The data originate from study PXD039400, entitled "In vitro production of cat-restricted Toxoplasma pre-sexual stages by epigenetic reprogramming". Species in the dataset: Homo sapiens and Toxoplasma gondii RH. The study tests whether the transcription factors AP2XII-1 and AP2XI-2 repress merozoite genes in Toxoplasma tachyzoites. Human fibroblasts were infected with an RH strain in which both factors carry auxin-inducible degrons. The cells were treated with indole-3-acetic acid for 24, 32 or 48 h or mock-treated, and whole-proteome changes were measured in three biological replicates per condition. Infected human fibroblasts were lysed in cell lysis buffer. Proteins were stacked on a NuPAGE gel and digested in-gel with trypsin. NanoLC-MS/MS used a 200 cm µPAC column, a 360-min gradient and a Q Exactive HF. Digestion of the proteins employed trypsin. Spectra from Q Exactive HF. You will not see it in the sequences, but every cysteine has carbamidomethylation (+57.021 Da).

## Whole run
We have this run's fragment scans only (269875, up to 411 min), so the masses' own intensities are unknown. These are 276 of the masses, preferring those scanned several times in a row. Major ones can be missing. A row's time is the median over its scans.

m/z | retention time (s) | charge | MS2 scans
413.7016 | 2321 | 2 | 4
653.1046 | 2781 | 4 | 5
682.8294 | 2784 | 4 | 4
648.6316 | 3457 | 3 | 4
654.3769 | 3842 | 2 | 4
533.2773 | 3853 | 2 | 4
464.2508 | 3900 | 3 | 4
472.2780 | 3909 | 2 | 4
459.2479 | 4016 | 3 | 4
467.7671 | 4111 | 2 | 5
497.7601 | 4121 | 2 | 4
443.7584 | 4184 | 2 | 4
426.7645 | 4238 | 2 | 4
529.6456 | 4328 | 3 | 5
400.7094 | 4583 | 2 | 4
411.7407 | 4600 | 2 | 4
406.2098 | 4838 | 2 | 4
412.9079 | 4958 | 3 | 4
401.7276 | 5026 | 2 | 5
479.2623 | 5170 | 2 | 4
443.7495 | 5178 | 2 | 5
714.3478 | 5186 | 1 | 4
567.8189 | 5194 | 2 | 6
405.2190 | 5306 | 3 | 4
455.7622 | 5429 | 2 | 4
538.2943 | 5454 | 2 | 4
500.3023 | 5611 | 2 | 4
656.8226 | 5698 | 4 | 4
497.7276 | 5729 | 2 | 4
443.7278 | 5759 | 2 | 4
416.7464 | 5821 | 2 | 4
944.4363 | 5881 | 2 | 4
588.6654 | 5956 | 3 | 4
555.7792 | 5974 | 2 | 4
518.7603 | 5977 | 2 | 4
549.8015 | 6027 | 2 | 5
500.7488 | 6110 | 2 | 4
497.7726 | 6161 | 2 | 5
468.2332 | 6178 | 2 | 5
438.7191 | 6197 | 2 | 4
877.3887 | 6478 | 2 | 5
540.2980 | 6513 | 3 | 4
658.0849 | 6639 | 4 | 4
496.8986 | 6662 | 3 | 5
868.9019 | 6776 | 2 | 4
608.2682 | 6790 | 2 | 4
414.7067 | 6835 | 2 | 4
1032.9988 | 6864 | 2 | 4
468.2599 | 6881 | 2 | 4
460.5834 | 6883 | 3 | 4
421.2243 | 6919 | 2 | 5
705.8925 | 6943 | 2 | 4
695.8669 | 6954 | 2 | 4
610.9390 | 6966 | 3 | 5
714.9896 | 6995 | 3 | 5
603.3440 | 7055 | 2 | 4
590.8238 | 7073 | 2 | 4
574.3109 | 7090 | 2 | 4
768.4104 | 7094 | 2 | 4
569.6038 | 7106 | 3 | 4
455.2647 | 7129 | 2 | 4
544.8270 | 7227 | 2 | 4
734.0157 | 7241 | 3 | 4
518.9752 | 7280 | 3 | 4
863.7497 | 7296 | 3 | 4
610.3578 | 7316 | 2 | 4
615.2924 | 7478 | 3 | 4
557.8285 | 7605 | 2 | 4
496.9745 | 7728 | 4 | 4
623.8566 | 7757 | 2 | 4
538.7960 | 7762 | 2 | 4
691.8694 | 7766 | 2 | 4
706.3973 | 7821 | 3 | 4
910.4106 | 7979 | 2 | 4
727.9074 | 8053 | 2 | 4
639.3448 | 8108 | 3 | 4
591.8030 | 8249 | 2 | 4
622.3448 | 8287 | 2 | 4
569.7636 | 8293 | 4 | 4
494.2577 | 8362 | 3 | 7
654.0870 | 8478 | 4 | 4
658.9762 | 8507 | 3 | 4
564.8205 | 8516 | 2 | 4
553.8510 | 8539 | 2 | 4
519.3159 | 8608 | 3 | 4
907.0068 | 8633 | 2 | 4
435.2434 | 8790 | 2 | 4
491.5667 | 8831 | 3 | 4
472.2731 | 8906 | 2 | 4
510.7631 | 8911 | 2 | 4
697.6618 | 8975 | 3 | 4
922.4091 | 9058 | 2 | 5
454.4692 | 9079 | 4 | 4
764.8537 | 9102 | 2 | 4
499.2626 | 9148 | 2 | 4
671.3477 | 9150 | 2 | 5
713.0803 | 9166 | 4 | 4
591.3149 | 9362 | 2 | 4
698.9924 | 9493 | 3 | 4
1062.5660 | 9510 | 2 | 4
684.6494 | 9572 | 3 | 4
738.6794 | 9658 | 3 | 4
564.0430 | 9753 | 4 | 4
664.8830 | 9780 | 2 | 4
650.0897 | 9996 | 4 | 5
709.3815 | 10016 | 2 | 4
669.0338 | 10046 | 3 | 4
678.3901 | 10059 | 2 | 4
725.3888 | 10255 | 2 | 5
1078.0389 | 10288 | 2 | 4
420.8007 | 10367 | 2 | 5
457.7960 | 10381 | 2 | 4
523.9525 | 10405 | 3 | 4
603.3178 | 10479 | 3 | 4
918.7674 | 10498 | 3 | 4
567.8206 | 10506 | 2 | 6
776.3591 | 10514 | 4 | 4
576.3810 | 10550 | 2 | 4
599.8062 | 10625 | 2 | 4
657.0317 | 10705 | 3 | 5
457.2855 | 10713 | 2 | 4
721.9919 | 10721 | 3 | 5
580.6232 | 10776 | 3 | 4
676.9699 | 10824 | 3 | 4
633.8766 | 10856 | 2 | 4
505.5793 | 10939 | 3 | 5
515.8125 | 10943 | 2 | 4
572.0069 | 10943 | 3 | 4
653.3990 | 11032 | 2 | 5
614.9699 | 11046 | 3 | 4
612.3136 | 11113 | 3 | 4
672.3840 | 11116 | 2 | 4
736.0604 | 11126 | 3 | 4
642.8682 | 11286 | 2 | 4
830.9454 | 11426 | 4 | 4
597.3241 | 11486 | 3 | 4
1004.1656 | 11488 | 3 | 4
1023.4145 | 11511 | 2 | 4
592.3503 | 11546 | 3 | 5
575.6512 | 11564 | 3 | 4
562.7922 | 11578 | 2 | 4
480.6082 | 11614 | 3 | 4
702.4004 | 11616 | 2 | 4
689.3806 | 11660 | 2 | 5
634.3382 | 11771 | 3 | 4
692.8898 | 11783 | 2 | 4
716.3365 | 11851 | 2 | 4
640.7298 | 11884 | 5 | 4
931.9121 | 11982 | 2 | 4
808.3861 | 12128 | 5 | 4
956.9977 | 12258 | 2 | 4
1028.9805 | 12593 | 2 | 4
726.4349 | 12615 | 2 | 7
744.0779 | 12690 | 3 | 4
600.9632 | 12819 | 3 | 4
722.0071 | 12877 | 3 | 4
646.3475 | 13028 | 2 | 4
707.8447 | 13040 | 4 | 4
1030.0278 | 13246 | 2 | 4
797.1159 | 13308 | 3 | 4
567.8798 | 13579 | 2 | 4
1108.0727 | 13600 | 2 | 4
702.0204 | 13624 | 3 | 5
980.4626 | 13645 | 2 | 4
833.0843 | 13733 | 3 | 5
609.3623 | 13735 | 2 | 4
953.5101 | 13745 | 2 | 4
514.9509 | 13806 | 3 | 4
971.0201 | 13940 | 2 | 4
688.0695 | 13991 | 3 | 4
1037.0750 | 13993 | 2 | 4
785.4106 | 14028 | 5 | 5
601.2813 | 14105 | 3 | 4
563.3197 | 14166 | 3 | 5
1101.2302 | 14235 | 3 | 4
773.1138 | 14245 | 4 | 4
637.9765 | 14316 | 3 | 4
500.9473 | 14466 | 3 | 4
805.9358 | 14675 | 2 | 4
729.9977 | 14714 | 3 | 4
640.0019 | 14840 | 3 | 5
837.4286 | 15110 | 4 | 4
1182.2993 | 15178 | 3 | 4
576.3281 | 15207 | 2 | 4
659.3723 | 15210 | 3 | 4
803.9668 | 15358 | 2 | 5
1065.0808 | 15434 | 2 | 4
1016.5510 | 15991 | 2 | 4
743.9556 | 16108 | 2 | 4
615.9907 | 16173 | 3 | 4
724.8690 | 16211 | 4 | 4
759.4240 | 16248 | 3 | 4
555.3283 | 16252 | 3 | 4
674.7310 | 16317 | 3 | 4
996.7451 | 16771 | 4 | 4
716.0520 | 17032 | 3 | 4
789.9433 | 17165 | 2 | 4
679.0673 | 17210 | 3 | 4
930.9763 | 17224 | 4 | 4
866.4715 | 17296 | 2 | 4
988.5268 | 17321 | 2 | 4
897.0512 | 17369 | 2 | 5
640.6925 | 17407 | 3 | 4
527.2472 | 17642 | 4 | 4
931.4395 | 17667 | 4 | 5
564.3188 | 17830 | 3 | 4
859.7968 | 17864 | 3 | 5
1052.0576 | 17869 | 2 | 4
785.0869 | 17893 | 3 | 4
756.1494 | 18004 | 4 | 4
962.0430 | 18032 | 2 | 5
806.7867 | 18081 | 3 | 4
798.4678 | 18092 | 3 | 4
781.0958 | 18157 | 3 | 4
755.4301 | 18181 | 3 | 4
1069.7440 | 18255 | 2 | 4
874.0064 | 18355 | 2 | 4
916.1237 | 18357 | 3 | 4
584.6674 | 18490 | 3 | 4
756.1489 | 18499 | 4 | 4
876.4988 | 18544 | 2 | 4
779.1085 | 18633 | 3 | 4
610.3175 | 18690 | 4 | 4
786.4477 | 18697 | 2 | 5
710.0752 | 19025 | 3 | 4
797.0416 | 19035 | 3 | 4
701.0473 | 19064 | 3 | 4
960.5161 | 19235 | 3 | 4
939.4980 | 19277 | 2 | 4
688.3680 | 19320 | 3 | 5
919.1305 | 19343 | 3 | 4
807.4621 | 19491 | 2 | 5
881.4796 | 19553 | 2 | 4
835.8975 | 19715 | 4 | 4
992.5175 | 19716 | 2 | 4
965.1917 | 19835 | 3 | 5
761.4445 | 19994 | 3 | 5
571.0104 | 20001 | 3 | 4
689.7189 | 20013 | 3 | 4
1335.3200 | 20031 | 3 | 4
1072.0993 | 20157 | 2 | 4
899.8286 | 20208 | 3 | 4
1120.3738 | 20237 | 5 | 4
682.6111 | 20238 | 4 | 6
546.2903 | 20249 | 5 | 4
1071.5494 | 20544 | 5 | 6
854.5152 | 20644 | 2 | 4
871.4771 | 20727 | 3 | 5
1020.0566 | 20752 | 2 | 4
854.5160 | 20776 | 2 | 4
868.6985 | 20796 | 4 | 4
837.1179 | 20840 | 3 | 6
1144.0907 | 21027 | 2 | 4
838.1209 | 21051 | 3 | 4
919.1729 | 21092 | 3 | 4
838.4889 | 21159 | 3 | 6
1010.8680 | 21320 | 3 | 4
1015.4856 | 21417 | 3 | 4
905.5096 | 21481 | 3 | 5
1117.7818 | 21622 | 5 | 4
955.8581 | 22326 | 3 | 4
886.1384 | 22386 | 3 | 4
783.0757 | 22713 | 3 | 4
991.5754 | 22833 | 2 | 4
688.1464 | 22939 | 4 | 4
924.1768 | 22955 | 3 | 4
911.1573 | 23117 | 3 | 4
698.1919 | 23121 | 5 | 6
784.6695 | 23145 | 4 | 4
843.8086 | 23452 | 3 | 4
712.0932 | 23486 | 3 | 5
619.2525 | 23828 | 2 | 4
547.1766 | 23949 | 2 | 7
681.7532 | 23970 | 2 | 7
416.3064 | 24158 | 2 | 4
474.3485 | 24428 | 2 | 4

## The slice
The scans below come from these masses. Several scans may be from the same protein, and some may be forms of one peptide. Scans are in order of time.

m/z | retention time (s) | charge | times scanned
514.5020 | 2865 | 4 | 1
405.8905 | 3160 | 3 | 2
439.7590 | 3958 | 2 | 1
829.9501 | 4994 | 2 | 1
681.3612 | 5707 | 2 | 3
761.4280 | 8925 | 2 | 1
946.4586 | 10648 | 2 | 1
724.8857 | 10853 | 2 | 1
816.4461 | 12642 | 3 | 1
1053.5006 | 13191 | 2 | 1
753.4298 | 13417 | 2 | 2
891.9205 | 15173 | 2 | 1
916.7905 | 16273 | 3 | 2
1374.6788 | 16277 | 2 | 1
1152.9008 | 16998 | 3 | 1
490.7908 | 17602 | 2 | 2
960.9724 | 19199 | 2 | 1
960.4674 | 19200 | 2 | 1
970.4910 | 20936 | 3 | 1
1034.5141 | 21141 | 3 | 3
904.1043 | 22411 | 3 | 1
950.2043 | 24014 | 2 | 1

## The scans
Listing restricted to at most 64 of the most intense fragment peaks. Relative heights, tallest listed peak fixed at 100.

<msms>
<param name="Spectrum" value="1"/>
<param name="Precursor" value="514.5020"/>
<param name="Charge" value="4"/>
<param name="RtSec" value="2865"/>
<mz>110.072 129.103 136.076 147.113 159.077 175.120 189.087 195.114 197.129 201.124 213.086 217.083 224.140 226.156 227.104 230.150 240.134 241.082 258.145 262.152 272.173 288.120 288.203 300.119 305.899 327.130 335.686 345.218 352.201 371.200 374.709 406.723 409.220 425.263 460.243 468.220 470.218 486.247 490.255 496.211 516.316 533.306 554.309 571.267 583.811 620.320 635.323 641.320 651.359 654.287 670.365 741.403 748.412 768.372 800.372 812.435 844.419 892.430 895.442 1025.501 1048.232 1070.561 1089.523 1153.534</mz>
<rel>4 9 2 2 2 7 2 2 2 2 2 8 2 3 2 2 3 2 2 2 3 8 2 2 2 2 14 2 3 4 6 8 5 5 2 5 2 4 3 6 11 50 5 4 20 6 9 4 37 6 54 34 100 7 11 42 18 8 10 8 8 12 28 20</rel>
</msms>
Leading candidate: LGTGQDTTKEEM(ox)PPEHLR (0.99)
Source protein: Pre-mRNA processing splicing factor PRP8 (BN1205_023800, B6KJP5, Toxoplasma gondii)
Fragment matches: 110.072 (immonium H) | 175.120 (y1) | 288.203 (y2) | 374.709 (y6^2) | 425.263 (y3) | 460.243 (int TTKE) | 554.309 (y4) | 641.320 (y10^2) | 651.359 (y5) | 748.412 (y6) | 895.442 (y7) | 1153.534 (y9)

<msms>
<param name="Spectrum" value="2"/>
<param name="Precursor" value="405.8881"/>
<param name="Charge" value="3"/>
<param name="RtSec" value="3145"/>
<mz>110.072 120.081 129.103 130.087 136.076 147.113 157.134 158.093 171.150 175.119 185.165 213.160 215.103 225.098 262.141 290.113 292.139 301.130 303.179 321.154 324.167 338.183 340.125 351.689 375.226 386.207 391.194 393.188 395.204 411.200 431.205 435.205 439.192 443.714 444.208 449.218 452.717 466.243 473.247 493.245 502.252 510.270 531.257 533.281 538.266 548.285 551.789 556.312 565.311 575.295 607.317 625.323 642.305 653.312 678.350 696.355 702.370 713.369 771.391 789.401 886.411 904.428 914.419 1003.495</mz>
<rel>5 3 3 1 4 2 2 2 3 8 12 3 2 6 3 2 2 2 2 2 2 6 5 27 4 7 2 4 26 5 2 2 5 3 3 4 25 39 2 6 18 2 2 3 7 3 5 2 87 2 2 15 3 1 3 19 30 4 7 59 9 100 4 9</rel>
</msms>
Leading candidate: LVVDSHVQYR (0.99)
Source protein: Pre-mRNA processing splicing factor PRP8 (BN1205_023800, B6KJP5, Toxoplasma gondii)
Fragment matches: 110.072 (immonium H) | 136.076 (immonium Y) | 158.093 (y1-17) | 175.119 (y1) | 185.165 (a2) | 213.160 (b2) | 215.103 (int VD) | 225.098 (int SH) | 321.154 (y2-17) | 324.167 (int SHV) | 338.183 (y2) | 340.125 (int DSH) | 351.689 (y5^2) | 395.204 (y6^2) | 439.192 (int VDSH) | 443.714 (y7-18^2) | 444.208 (y7-17^2) | 449.218 (y3-17) | 452.717 (y7^2) | 466.243 (y3) | 493.245 (y8-18^2) | 502.252 (y8^2) | 548.285 (y4-17) | 551.789 (y9^2) | 565.311 (y4) | 702.370 (y5) | 771.391 (y6-18) | 789.401 (y6) | 886.411 (y7-18) | 904.428 (y7) | 1003.495 (y8)

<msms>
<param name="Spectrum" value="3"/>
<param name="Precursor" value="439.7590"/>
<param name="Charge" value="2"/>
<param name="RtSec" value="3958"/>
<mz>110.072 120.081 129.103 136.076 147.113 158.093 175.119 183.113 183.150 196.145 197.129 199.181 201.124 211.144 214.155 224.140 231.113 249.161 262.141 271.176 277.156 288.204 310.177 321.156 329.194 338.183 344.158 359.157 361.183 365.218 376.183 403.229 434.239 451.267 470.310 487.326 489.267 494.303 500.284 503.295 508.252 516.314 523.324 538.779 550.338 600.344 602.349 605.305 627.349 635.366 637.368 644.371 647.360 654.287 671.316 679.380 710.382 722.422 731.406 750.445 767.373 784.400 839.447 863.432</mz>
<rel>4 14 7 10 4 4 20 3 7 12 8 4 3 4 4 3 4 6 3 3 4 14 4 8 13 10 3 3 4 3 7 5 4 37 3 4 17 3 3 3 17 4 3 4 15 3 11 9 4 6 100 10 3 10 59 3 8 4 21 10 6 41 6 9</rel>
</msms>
Leading candidate: QLSVLYR (0.99)
Source protein: Pre-mRNA processing splicing factor PRP8 (BN1205_023800, B6KJP5, Toxoplasma gondii)
Fragment matches: 136.076 (immonium Y) | 158.093 (y1-17) | 175.119 (y1) | 214.155 (a2) | 224.140 (b2-18) | 321.156 (y2-17) | 338.183 (y2) | 434.239 (y3-17) | 451.267 (y3) | 523.324 (b5-18) | 550.338 (y4) | 637.368 (y5) | 750.445 (y6)

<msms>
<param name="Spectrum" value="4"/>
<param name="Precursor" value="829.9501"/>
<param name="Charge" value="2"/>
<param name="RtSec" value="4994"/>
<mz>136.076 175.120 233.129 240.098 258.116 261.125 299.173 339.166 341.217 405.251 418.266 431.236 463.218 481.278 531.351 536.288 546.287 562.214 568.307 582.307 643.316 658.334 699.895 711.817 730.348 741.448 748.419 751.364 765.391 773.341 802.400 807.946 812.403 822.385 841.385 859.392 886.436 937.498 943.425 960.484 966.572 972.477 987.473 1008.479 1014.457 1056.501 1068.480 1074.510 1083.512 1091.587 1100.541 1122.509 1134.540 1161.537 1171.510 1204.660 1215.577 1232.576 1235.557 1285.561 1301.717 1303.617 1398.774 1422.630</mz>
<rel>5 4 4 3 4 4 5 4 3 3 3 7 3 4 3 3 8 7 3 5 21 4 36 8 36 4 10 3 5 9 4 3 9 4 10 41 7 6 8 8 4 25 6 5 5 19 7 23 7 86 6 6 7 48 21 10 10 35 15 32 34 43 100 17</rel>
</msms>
Leading candidate: YPPPLPGPGQVSAGPPK (0.90)
Source protein: Pre-mRNA processing splicing factor PRP8 (BN1205_023800, B6KJP5, Toxoplasma gondii)
Fragment matches: 136.076 (immonium Y) | 233.129 (a2) | 261.125 (b2) | 341.217 (y3) | 405.251 (int PPPL) | 546.287 (y12^2) | 568.307 (b5) | 699.895 (y15^2) | 748.419 (y16^2) | 937.498 (y10) | 1091.587 (y12) | 1204.660 (y13) | 1301.717 (y14) | 1398.774 (y15)

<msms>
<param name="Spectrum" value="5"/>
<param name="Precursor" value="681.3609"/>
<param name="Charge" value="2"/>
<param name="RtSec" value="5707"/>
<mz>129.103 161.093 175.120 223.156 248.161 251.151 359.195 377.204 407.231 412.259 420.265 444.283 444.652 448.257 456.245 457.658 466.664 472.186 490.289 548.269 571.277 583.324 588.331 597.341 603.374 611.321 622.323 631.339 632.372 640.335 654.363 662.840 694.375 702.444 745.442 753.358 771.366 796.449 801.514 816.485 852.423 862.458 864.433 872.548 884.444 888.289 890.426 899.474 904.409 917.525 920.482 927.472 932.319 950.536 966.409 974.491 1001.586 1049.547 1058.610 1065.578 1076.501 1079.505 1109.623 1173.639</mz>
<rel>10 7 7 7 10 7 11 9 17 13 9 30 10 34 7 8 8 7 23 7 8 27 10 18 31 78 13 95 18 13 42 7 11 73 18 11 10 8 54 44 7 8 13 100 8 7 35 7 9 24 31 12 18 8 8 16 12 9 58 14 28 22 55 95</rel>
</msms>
Leading candidate: TSDGEAVVLLETK (0.99)
Source protein: Pre-mRNA processing splicing factor PRP8 (BN1205_023800, B6KJP5, Toxoplasma gondii)
Fragment matches: 129.103 (y1-18) | 161.093 (a2) | 248.161 (y2) | 359.195 (y3-18) | 377.204 (y3) | 490.289 (y4) | 603.374 (y5) | 622.323 (y12-17^2) | 702.444 (y6) | 801.514 (y7) | 872.548 (y8) | 1001.586 (y9) | 1058.610 (y10) | 1173.639 (y11)

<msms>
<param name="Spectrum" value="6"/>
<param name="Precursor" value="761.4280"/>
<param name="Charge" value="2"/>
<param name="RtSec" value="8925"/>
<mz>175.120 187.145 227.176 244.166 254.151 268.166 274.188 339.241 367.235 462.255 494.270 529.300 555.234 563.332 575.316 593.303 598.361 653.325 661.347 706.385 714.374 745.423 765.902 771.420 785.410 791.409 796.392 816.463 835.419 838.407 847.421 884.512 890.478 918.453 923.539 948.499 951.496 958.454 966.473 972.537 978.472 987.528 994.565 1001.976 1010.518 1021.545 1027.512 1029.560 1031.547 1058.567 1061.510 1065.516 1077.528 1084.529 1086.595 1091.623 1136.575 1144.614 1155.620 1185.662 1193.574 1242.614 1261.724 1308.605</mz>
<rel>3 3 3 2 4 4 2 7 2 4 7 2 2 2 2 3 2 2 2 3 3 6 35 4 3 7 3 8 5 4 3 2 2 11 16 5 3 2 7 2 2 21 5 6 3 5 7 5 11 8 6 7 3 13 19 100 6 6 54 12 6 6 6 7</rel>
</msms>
Leading candidate: VPGLPAPVENM(ox)ILR (0.99)
Source protein: Pre-mRNA processing splicing factor PRP8 (BN1205_023800, B6KJP5, Toxoplasma gondii)
Fragment matches: 175.120 (y1) | 254.151 (b3) | 268.166 (int PGL) | 339.241 (a4) | 367.235 (b4) | 494.270 (y8^2) | 791.409 (y6) | 890.478 (y7) | 923.539 (y8-64) | 987.528 (y8) | 994.565 (y9-64) | 1058.567 (y9) | 1091.623 (y10-64) | 1155.620 (y10) | 1261.724 (y12-64)

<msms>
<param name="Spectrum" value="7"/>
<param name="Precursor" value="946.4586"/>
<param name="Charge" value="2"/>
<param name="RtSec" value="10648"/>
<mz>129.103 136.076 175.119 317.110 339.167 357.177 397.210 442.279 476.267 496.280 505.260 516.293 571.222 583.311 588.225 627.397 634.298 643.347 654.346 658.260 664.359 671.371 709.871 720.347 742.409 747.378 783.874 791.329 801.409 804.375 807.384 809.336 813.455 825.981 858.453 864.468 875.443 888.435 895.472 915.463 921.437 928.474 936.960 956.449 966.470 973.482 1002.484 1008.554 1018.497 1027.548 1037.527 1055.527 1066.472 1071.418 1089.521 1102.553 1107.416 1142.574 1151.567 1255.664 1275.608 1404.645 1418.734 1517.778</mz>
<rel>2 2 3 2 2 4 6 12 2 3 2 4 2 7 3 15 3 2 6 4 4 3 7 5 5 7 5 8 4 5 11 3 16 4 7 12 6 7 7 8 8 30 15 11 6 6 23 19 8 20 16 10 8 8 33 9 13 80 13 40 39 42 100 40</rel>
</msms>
Leading candidate: SVSTLEWSNSFASVYSK (0.99)
Source protein: Pre-mRNA processing splicing factor PRP8 (BN1205_023800, B6KJP5, Toxoplasma gondii)
Fragment matches: 129.103 (y1-18) | 136.076 (immonium Y) | 357.177 (b4-18) | 397.210 (y3) | 496.280 (y4) | 583.311 (y5) | 654.346 (y6) | 801.409 (y7) | 888.435 (y8) | 1002.484 (y9) | 1089.521 (y10) | 1275.608 (y11) | 1404.645 (y12)

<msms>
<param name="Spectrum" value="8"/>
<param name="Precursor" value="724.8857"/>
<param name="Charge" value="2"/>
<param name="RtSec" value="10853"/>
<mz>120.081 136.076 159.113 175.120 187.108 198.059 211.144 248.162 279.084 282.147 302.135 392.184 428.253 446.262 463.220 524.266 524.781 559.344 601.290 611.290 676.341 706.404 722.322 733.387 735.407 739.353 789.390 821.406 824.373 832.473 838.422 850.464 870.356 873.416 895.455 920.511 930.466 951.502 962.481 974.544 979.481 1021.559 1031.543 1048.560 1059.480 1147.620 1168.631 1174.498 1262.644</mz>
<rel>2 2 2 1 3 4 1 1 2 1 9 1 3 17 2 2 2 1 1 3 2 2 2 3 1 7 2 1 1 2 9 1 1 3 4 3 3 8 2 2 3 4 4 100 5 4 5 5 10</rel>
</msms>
Leading candidate: SVDVPLVQSWYR (0.99)
Source protein: Pre-mRNA processing splicing factor PRP8 (BN1205_023800, B6KJP5, Toxoplasma gondii)
Fragment matches: 136.076 (immonium Y) | 159.113 (a2) | 175.120 (y1) | 187.108 (b2) | 211.144 (int PL) | 302.135 (b3) | 428.253 (int LVQS) | 524.266 (y3) | 524.781 (y8^2) | 611.290 (y4) | 722.322 (y5-17) | 739.353 (y5) | 821.406 (y6-17) | 838.422 (y6) | 951.502 (y7) | 1031.543 (y8-17) | 1048.560 (y8) | 1147.620 (y9) | 1262.644 (y10)

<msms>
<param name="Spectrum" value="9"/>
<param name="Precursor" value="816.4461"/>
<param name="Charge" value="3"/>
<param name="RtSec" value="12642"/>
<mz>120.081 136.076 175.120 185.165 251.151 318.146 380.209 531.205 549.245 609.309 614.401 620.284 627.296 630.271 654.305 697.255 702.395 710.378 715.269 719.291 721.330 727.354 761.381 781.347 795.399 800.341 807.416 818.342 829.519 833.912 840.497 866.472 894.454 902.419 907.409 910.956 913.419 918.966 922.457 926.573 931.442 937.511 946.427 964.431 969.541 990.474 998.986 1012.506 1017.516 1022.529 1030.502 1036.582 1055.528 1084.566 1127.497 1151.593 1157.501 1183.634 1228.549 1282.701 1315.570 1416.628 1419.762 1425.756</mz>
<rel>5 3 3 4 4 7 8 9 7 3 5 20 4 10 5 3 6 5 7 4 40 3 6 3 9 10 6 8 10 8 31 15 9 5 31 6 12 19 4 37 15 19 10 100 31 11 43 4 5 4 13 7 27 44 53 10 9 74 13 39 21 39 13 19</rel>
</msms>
Leading candidate: HLFPNWVKPADSEPPPLLVYK (0.90)
Source protein: Pre-mRNA processing splicing factor PRP8 (BN1205_023800, B6KJP5, Toxoplasma gondii)
Fragment matches: 120.081 (immonium F) | 136.076 (immonium Y) | 251.151 (b2) | 380.209 (b3-18) | 609.309 (b5) | 761.381 (b13^2) | 795.399 (b6) | 829.519 (y7) | 866.472 (a7) | 894.454 (b7) | 926.573 (y8) | 1425.756 (y13)
Probably co-isolated: LVTSPCCIVTSTYGWTANMER, 3+, precursor 816.04. Ions: 175.120 (y1) | 549.245 (y4) | 620.284 (y5) | 721.330 (y6) | 907.409 (y7) | 931.442 (b8) | 964.431 (y8) | 1030.502 (b9) | 1127.497 (y9) | 1228.549 (y10) | 1315.570 (y11) | 1416.628 (y12)

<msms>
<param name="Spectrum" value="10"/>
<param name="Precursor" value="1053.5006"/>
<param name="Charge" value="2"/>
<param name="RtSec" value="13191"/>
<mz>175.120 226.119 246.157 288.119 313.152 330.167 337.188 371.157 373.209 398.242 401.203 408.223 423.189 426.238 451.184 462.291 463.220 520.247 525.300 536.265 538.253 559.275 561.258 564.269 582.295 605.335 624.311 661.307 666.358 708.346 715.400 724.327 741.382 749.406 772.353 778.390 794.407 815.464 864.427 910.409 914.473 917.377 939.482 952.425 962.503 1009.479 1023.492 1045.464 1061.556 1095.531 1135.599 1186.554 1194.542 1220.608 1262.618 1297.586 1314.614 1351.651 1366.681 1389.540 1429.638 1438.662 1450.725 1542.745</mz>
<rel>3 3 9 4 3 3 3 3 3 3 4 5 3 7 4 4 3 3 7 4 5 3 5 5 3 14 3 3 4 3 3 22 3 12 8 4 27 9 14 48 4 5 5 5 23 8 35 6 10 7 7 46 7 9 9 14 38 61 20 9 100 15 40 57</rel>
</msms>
Leading candidate: ITDAYLDQYLWYEADAR (0.99)
Source protein: Pre-mRNA processing splicing factor PRP8 (BN1205_023800, B6KJP5, Toxoplasma gondii)
Fragment matches: 175.120 (y1) | 246.157 (y2) | 288.119 (int TDA) | 330.167 (b3) | 373.209 (a4) | 401.203 (b4) | 451.184 (int TDAY) | 463.220 (int DAYL) | 561.258 (y5) | 564.269 (b5) | 724.327 (y6) | 910.409 (y7) | 1023.492 (y8) | 1186.554 (y9) | 1297.586 (y10-17) | 1314.614 (y10) | 1429.638 (y11)

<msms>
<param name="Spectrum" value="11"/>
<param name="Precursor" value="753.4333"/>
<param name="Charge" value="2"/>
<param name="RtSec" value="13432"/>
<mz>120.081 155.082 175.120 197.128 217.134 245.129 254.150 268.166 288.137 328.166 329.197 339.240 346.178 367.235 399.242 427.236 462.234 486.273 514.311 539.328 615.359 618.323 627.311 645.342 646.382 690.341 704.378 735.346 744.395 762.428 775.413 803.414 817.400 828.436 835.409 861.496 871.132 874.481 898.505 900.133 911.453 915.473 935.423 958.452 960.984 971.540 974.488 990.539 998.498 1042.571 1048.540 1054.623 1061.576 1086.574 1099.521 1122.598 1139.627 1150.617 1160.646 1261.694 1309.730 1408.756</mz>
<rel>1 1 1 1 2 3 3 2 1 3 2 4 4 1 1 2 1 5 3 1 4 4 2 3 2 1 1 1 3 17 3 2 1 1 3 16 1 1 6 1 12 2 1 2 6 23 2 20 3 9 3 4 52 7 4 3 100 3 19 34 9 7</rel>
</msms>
Relative to scan 6, the neutral mass is about 15.99 Da lighter. Recurring here: that scan's b3, b4 and y1. Shifted by that mass, divided by the ion's charge: that scan's y6 to 775.413, y7 to 874.481, y8 to 971.540, y8^2 to 486.273, y9 to 1042.571.
Leading candidate: VPGLPAPVENMILR (0.99)
Source protein: Pre-mRNA processing splicing factor PRP8 (BN1205_023800, B6KJP5, Toxoplasma gondii)
Fragment matches: 175.120 (y1) | 197.128 (b2) | 254.150 (b3) | 268.166 (int PGL) | 339.240 (a4) | 367.235 (b4) | 486.273 (y8^2) | 775.413 (y6) | 874.481 (y7) | 971.540 (y8) | 1042.571 (y9) | 1122.598 (y10-17) | 1139.627 (y10) | 1309.730 (y12)

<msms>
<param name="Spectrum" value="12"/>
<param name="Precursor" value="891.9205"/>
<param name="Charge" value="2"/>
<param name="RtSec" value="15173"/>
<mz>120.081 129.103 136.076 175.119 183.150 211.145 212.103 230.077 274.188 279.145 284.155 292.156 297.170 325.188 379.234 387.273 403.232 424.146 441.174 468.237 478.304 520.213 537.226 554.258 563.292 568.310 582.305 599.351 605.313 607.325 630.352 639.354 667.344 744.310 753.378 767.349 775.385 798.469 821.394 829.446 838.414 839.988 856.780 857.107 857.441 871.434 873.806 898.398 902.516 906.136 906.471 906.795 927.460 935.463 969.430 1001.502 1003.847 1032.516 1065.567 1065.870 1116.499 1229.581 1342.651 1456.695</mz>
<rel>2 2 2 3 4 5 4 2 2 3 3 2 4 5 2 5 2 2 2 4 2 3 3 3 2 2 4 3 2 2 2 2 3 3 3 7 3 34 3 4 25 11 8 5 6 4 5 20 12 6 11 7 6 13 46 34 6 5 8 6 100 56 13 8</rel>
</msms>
Leading candidate: DNPNLLFAMCGFEVR (0.99)
Source protein: Pre-mRNA processing splicing factor PRP8 (BN1205_023800, B6KJP5, Toxoplasma gondii)
Fragment matches: 120.081 (immonium F) | 175.119 (y1) | 212.103 (int NP) | 230.077 (b2) | 274.188 (y2) | 325.188 (int PNL) | 403.232 (y3) | 424.146 (b4-17) | 441.174 (b4) | 537.226 (b5-17) | 554.258 (b5) | 607.325 (y5) | 667.344 (b6) | 767.349 (y6) | 898.398 (y7) | 969.430 (y8) | 1116.499 (y9) | 1229.581 (y10) | 1342.651 (y11) | 1456.695 (y12)

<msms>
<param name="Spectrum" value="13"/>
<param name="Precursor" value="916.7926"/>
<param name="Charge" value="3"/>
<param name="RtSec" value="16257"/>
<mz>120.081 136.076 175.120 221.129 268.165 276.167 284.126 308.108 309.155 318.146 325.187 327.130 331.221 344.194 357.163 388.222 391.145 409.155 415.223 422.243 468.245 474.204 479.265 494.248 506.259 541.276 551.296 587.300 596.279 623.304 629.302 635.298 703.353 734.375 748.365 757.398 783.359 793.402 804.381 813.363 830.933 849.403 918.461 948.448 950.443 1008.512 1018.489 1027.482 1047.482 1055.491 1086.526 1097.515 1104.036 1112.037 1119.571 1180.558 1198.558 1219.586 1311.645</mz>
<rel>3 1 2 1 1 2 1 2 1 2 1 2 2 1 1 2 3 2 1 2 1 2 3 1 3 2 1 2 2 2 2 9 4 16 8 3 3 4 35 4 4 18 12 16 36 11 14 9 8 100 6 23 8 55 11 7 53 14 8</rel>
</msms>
Leading candidate: ATELAGPPNLPNDFLTFTDVETETR (0.90)
Source protein: Pre-mRNA processing splicing factor PRP8 (BN1205_023800, B6KJP5, Toxoplasma gondii)
Fragment matches: 120.081 (immonium F) | 175.120 (y1) | 276.167 (y2) | 284.126 (b3-18) | 309.155 (int PPN) | 325.187 (int PNL) | 327.130 (int PND) | 415.223 (b4) | 422.243 (int PPNL) | 468.245 (b5-18) | 506.259 (y4) | 635.298 (y5) | 734.375 (y6) | 849.403 (y7) | 950.443 (y8) | 1097.515 (y9) | 1180.558 (y10-18) | 1198.558 (y10) | 1311.645 (y11)

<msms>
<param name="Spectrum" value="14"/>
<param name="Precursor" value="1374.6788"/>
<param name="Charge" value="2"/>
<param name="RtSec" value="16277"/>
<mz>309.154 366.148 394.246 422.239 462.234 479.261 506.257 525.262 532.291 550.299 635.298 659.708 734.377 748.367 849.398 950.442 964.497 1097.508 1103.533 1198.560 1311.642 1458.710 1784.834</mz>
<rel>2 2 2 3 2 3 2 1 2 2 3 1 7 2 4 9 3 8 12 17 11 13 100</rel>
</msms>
The same neutral mass as scan 13, at another charge and at about the same time. The peaks in common include that scan's y4, y5, y6, y7, y8, y9, y10 and y11.
Leading candidate: ATELAGPPNLPNDFLTFTDVETETR (0.90)
Source protein: Pre-mRNA processing splicing factor PRP8 (BN1205_023800, B6KJP5, Toxoplasma gondii)
Fragment matches: 309.154 (int PPN) | 422.239 (int PPNL) | 506.257 (y4) | 525.262 (b6-18) | 635.298 (y5) | 734.377 (y6) | 849.398 (y7) | 950.442 (y8) | 964.497 (b10) | 1097.508 (y9) | 1103.533 (y19^2) | 1198.560 (y10) | 1311.642 (y11) | 1458.710 (y12) | 1784.834 (y15)

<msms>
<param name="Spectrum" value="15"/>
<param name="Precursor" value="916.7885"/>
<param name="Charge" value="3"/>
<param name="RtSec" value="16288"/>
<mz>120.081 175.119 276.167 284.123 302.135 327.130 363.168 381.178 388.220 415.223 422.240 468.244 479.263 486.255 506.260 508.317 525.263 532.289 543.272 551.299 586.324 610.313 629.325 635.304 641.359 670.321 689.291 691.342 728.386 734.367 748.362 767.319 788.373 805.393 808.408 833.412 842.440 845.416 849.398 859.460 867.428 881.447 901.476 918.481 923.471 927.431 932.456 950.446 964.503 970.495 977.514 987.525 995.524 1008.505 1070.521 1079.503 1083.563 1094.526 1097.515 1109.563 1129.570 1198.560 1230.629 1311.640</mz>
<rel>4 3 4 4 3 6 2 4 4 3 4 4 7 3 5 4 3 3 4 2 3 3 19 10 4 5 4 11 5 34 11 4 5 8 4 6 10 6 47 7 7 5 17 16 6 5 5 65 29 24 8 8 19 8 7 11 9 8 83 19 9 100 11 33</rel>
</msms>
Same neutral mass as scan 14, at another charge and at about the same time. Recurring here: scan 14's y4, y5, y6, y7, y8, y9, y10 and y11.
Leading candidate: ATELAGPPNLPNDFLTFTDVETETR (0.99)
Source protein: Pre-mRNA processing splicing factor PRP8 (BN1205_023800, B6KJP5, Toxoplasma gondii)
Fragment matches: 120.081 (immonium F) | 175.119 (y1) | 276.167 (y2) | 284.123 (b3-18) | 302.135 (b3) | 327.130 (int PND) | 415.223 (b4) | 422.240 (int PPNL) | 468.244 (b5-18) | 486.255 (b5) | 506.260 (y4) | 525.263 (b6-18) | 543.272 (b6) | 635.304 (y5) | 734.367 (y6) | 833.412 (b9-18) | 849.398 (y7) | 950.446 (y8) | 964.503 (b10) | 1079.503 (y9-18) | 1094.526 (y19-18^2) | 1097.515 (y9) | 1198.560 (y10) | 1311.640 (y11)

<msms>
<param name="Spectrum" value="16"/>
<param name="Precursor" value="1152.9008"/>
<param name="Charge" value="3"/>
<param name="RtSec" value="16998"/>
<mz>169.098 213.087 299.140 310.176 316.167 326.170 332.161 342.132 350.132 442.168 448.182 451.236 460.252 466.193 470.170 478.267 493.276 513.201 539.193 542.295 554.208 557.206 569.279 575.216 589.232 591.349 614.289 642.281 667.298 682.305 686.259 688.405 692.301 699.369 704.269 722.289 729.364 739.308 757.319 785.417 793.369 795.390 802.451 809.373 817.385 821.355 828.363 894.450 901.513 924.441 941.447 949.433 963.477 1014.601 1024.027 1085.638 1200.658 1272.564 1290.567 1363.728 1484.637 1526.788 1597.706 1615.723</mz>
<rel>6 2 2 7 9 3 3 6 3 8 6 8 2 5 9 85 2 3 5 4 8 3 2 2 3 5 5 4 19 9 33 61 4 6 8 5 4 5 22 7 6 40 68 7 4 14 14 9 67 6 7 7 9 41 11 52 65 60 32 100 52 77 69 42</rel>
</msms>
Leading candidate: EPTCSFVKPEDPDLPAFYYDAIVNPLPAYK (0.99)
Source protein: Pre-mRNA processing splicing factor PRP8 (BN1205_023800, B6KJP5, Toxoplasma gondii)
Fragment matches: 169.098 (int PA) | 213.087 (int DP) | 310.176 (y2) | 316.167 (int PAF) | 326.170 (int PDL) | 332.161 (int PAY) | 342.132 (int PED) | 470.170 (b4-18) | 478.267 (y4) | 513.201 (int YYDA) | 542.295 (int PLPAY) | 554.208 (int PEDPD) | 557.206 (b5-18) | 575.216 (b5) | 589.232 (int FYYD) | 591.349 (y5) | 667.298 (int PEDPDL) | 688.405 (y6) | 704.269 (b6-18) | 722.289 (b6) | 757.319 (int PAFYYD) | 785.417 (y7-17) | 802.451 (y7) | 821.355 (b7) | 901.513 (y8) | 949.433 (b8) | 1014.601 (y9) | 1085.638 (y10) | 1200.658 (y11) | 1272.564 (b11-18) | 1290.567 (b11) | 1363.728 (y12) | 1484.637 (b13-18) | 1526.788 (y13) | 1597.706 (b14-18) | 1615.723 (b14)

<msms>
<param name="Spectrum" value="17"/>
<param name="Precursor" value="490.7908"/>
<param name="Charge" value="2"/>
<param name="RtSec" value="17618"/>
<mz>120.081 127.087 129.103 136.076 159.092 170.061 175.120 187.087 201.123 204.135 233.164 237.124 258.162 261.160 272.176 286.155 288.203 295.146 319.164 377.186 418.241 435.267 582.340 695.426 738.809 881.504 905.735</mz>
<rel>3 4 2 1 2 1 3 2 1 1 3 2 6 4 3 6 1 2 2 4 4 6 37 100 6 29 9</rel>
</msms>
Leading candidate: VWLFFLR (0.99)
Source protein: Pre-mRNA processing splicing factor PRP8 (BN1205_023800, B6KJP5, Toxoplasma gondii)
Fragment matches: 120.081 (immonium F) | 159.092 (immonium W) | 175.120 (y1) | 233.164 (int LF-28) | 258.162 (a2) | 261.160 (int LF) | 286.155 (b2) | 288.203 (y2) | 295.146 (int FF) | 418.241 (y3-17) | 435.267 (y3) | 582.340 (y4) | 695.426 (y5) | 881.504 (y6)

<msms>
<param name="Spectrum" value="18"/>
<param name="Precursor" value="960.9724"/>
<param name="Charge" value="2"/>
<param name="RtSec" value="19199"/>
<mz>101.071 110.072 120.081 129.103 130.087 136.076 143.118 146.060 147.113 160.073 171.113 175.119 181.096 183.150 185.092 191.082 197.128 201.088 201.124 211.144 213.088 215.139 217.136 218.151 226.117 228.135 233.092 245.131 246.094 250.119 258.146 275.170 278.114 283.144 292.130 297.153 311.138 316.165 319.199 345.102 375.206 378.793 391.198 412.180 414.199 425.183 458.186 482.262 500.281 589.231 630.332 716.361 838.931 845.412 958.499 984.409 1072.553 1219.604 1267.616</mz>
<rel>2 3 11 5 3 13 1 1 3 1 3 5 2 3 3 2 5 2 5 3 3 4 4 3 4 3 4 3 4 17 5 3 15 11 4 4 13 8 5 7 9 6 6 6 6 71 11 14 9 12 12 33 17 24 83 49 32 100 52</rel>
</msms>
Leading candidate: NYFYLFNLESFYTAK as its M+1 isotope (0.99)
Source protein: Pre-mRNA processing splicing factor PRP8 (BN1205_023800, B6KJP5, Toxoplasma gondii)
Fragment matches: 120.081 (immonium F) | 129.103 (y1-18) | 130.087 (y1-17) | 136.076 (immonium Y) | 147.113 (y1) | 201.124 (y2-17) | 218.151 (y2) | 228.135 (int NL) | 250.119 (a2) | 278.114 (b2) | 283.144 (int YF-28) | 311.138 (int YF) | 319.199 (y3) | 375.206 (int LFN) | 414.199 (y7-18^2) | 425.183 (b3) | 482.262 (y4) | 716.361 (y6) | 845.412 (y7) | 958.499 (y8) | 1219.604 (y10)

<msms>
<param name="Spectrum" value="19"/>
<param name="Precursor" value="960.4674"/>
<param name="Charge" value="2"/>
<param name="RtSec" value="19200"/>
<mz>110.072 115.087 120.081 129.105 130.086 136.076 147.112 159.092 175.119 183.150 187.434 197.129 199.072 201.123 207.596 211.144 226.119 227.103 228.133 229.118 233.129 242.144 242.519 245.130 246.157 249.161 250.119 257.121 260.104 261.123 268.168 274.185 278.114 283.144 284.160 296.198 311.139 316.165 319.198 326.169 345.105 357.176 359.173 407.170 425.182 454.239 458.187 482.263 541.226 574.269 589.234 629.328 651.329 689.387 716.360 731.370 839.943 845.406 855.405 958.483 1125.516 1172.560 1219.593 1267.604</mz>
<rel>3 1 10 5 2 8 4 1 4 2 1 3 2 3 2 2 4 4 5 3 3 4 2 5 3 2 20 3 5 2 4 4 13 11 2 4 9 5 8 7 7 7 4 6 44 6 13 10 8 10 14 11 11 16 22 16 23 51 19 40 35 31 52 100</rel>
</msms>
Leading candidate: NYFYLFNLESFYTAK (0.99)
Source protein: Pre-mRNA processing splicing factor PRP8 (BN1205_023800, B6KJP5, Toxoplasma gondii)
Fragment matches: 120.081 (immonium F) | 130.086 (y1-17) | 136.076 (immonium Y) | 147.112 (y1) | 201.123 (y2-17) | 228.133 (int NL) | 250.119 (a2) | 260.104 (b2-18) | 278.114 (b2) | 283.144 (int YF-28) | 311.139 (int YF) | 319.198 (y3) | 357.176 (int NLE) | 407.170 (b3-18) | 425.182 (b3) | 482.263 (y4) | 629.328 (y5) | 716.360 (y6) | 845.406 (y7) | 958.483 (y8) | 1219.593 (y10)

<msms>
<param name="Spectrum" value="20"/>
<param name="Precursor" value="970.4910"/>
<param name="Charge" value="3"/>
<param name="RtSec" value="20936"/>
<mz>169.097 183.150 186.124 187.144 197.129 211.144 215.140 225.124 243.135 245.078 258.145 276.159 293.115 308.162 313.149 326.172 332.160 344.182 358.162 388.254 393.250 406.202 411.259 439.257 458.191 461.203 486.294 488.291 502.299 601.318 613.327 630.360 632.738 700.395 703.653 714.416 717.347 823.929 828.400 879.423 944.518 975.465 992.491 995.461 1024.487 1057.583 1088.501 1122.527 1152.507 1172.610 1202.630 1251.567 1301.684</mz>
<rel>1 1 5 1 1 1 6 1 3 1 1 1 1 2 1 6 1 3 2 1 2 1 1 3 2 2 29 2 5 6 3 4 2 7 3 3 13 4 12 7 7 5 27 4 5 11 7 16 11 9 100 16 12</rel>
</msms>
Leading candidate: ELTLEFM(ox)DLYSHLVPIYEVDPLEK (0.90)
Source protein: Pre-mRNA processing splicing factor PRP8 (BN1205_023800, B6KJP5, Toxoplasma gondii)
Fragment matches: 183.150 (int PI-28) | 197.129 (int VP) | 211.144 (int PI) | 215.140 (a2) | 225.124 (b2-18) | 243.135 (b2) | 258.145 (y2-18) | 276.159 (y2) | 293.115 (int YE) | 326.172 (b3-18) | 344.182 (b3) | 439.257 (b4-18) | 486.294 (y4) | 601.318 (y5) | 700.395 (y6) | 717.347 (int PIYEVD) | 975.465 (y8-17) | 992.491 (y8) | 1202.630 (y10) | 1301.684 (y11)

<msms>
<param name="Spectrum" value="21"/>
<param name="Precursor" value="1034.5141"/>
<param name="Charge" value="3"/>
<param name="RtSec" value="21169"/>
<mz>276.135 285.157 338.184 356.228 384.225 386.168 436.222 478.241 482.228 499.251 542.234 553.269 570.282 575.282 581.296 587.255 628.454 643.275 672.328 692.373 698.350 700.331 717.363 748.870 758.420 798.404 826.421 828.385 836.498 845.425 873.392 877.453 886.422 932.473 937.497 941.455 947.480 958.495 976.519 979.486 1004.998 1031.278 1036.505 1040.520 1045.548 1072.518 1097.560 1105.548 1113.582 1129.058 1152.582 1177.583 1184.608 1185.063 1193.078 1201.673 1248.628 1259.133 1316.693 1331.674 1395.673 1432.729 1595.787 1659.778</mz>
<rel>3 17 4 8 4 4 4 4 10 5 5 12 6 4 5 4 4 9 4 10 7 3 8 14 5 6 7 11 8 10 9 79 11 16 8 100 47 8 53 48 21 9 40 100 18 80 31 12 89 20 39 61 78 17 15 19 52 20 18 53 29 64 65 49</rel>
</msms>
Leading candidate: LGNVDAFQLADGLQYTFAHVGQLTGM(ox)YR (0.99)
Source protein: Pre-mRNA processing splicing factor PRP8 (BN1205_023800, B6KJP5, Toxoplasma gondii)
Fragment matches: 276.135 (int FQ) | 285.157 (b3) | 338.184 (y2) | 356.228 (a4) | 384.225 (b4) | 386.168 (int GNVD) | 478.241 (y4-64) | 482.228 (b5-17) | 499.251 (b5) | 542.234 (y4) | 553.269 (b6-17) | 570.282 (b6) | 643.275 (y5) | 692.373 (y6-64) | 698.350 (y12^2) | 700.331 (b7-17) | 717.363 (b7) | 748.870 (y13^2) | 828.385 (b8-17) | 845.425 (b8) | 877.453 (y8-64) | 941.455 (y8) | 947.480 (y17-64^2) | 958.495 (b9) | 976.519 (y9-64) | 979.486 (y17^2) | 1040.520 (y9) | 1072.518 (y19^2) | 1113.582 (y10-64) | 1129.058 (y20^2) | 1177.583 (y10) | 1193.078 (y21^2) | 1248.628 (y11) | 1395.673 (y12) | 1432.729 (y13-64) | 1659.778 (y14)

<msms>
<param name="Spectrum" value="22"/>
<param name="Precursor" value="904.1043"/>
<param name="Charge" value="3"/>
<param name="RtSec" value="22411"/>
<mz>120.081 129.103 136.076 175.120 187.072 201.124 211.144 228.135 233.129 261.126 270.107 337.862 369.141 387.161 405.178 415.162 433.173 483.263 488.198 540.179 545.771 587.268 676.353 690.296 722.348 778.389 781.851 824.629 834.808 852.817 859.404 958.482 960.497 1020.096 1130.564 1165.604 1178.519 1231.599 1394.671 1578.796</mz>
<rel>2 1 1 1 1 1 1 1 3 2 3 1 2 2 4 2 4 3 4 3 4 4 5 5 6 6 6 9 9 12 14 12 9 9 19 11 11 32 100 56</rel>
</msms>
Leading candidate: DGPYITGEEAVAIYTTAVHW(diox)LESR (0.35)
Source protein: Pre-mRNA processing splicing factor PRP8 (BN1205_023800, B6KJP5, Toxoplasma gondii), if the peptide is right
Fragment matches: 136.076 (immonium Y) | 175.120 (y1) | 187.072 (int GE) | 233.129 (int PY-28) | 261.126 (int PY) | 270.107 (b3) | 405.178 (a4) | 415.162 (b4-18) | 433.173 (b4) | 722.348 (y5) | 859.404 (y6) | 958.482 (y7) | 1130.564 (y9) | 1231.599 (y10) | 1394.671 (y11) | 1578.796 (y13)

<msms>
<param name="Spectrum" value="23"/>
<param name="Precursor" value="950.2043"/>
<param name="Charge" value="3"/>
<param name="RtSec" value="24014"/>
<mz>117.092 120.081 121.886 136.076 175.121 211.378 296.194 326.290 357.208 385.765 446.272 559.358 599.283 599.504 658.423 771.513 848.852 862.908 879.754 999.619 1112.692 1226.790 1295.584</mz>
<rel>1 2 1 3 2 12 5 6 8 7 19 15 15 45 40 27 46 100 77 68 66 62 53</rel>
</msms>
Leading candidate: GLQFASFVFQYYGLILDLLVLGLTR as its M+2 isotope (0.85)
Source protein: Pre-mRNA processing splicing factor PRP8 (BN1205_023800, B6KJP5, Toxoplasma gondii)
Fragment matches: 120.081 (immonium F) | 136.076 (immonium Y) | 175.121 (y1) | 446.272 (y4) | 559.358 (y5) | 658.423 (y6) | 771.513 (y7) | 999.619 (y9) | 1112.692 (y10)

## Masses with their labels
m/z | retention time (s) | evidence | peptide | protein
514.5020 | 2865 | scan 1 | LGTGQDTTKEEM(ox)PPEHLR | Pre-mRNA processing splicing factor PRP8 (B6KJP5)
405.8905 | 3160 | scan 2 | LVVDSHVQYR | Pre-mRNA processing splicing factor PRP8 (B6KJP5)
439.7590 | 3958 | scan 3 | QLSVLYR | Pre-mRNA processing splicing factor PRP8 (B6KJP5)
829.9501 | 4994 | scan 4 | YPPPLPGPGQVSAGPPK | Pre-mRNA processing splicing factor PRP8 (B6KJP5)
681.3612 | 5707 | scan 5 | TSDGEAVVLLETK | Pre-mRNA processing splicing factor PRP8 (B6KJP5)
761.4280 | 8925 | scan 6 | VPGLPAPVENM(ox)ILR | Pre-mRNA processing splicing factor PRP8 (B6KJP5)
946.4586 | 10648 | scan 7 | SVSTLEWSNSFASVYSK | Pre-mRNA processing splicing factor PRP8 (B6KJP5)
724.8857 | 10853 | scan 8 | SVDVPLVQSWYR | Pre-mRNA processing splicing factor PRP8 (B6KJP5)
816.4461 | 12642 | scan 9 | HLFPNWVKPADSEPPPLLVYK | Pre-mRNA processing splicing factor PRP8 (B6KJP5)
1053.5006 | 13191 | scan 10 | ITDAYLDQYLWYEADAR | Pre-mRNA processing splicing factor PRP8 (B6KJP5)
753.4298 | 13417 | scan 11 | VPGLPAPVENMILR | Pre-mRNA processing splicing factor PRP8 (B6KJP5)
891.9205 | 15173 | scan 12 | DNPNLLFAMCGFEVR | Pre-mRNA processing splicing factor PRP8 (B6KJP5)
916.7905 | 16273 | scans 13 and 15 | ATELAGPPNLPNDFLTFTDVETETR | Pre-mRNA processing splicing factor PRP8 (B6KJP5)
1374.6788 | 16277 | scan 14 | ATELAGPPNLPNDFLTFTDVETETR | Pre-mRNA processing splicing factor PRP8 (B6KJP5)
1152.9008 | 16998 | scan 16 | EPTCSFVKPEDPDLPAFYYDAIVNPLPAYK | Pre-mRNA processing splicing factor PRP8 (B6KJP5)
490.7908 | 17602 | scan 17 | VWLFFLR | Pre-mRNA processing splicing factor PRP8 (B6KJP5)
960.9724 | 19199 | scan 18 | NYFYLFNLESFYTAK as its M+1 isotope | Pre-mRNA processing splicing factor PRP8 (B6KJP5)
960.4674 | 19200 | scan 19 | NYFYLFNLESFYTAK | Pre-mRNA processing splicing factor PRP8 (B6KJP5)
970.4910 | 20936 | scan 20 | ELTLEFM(ox)DLYSHLVPIYEVDPLEK | Pre-mRNA processing splicing factor PRP8 (B6KJP5)
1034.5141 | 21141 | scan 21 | LGNVDAFQLADGLQYTFAHVGQLTGM(ox)YR | Pre-mRNA processing splicing factor PRP8 (B6KJP5)
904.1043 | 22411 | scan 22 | DGPYITGEEAVAIYTTAVHW(diox)LESR (only a guess) | Pre-mRNA processing splicing factor PRP8 (B6KJP5), if the peptide is right
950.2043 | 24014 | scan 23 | GLQFASFVFQYYGLILDLLVLGLTR as its M+2 isotope | Pre-mRNA processing splicing factor PRP8 (B6KJP5)

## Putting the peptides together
- Scans 1, 2, 3, 4, 5, 6, 7, 8, 9, 10, 11, 12, 13, 14, 15, 16, 17, 18, 19, 20, 21 and 23: 18 peptides of Pre-mRNA processing splicing factor PRP8 (BN1205_023800, B6KJP5, Toxoplasma gondii). These scans cover residues 200-216, 250-267, 434-440, 453-467, 534-563, 623-634, 758-795, 838-844, 930-943, 1095-1156, 1170-1182, 1235-1284 and 1366-1397 of its 2538 residues. Scan 22 may belong here too.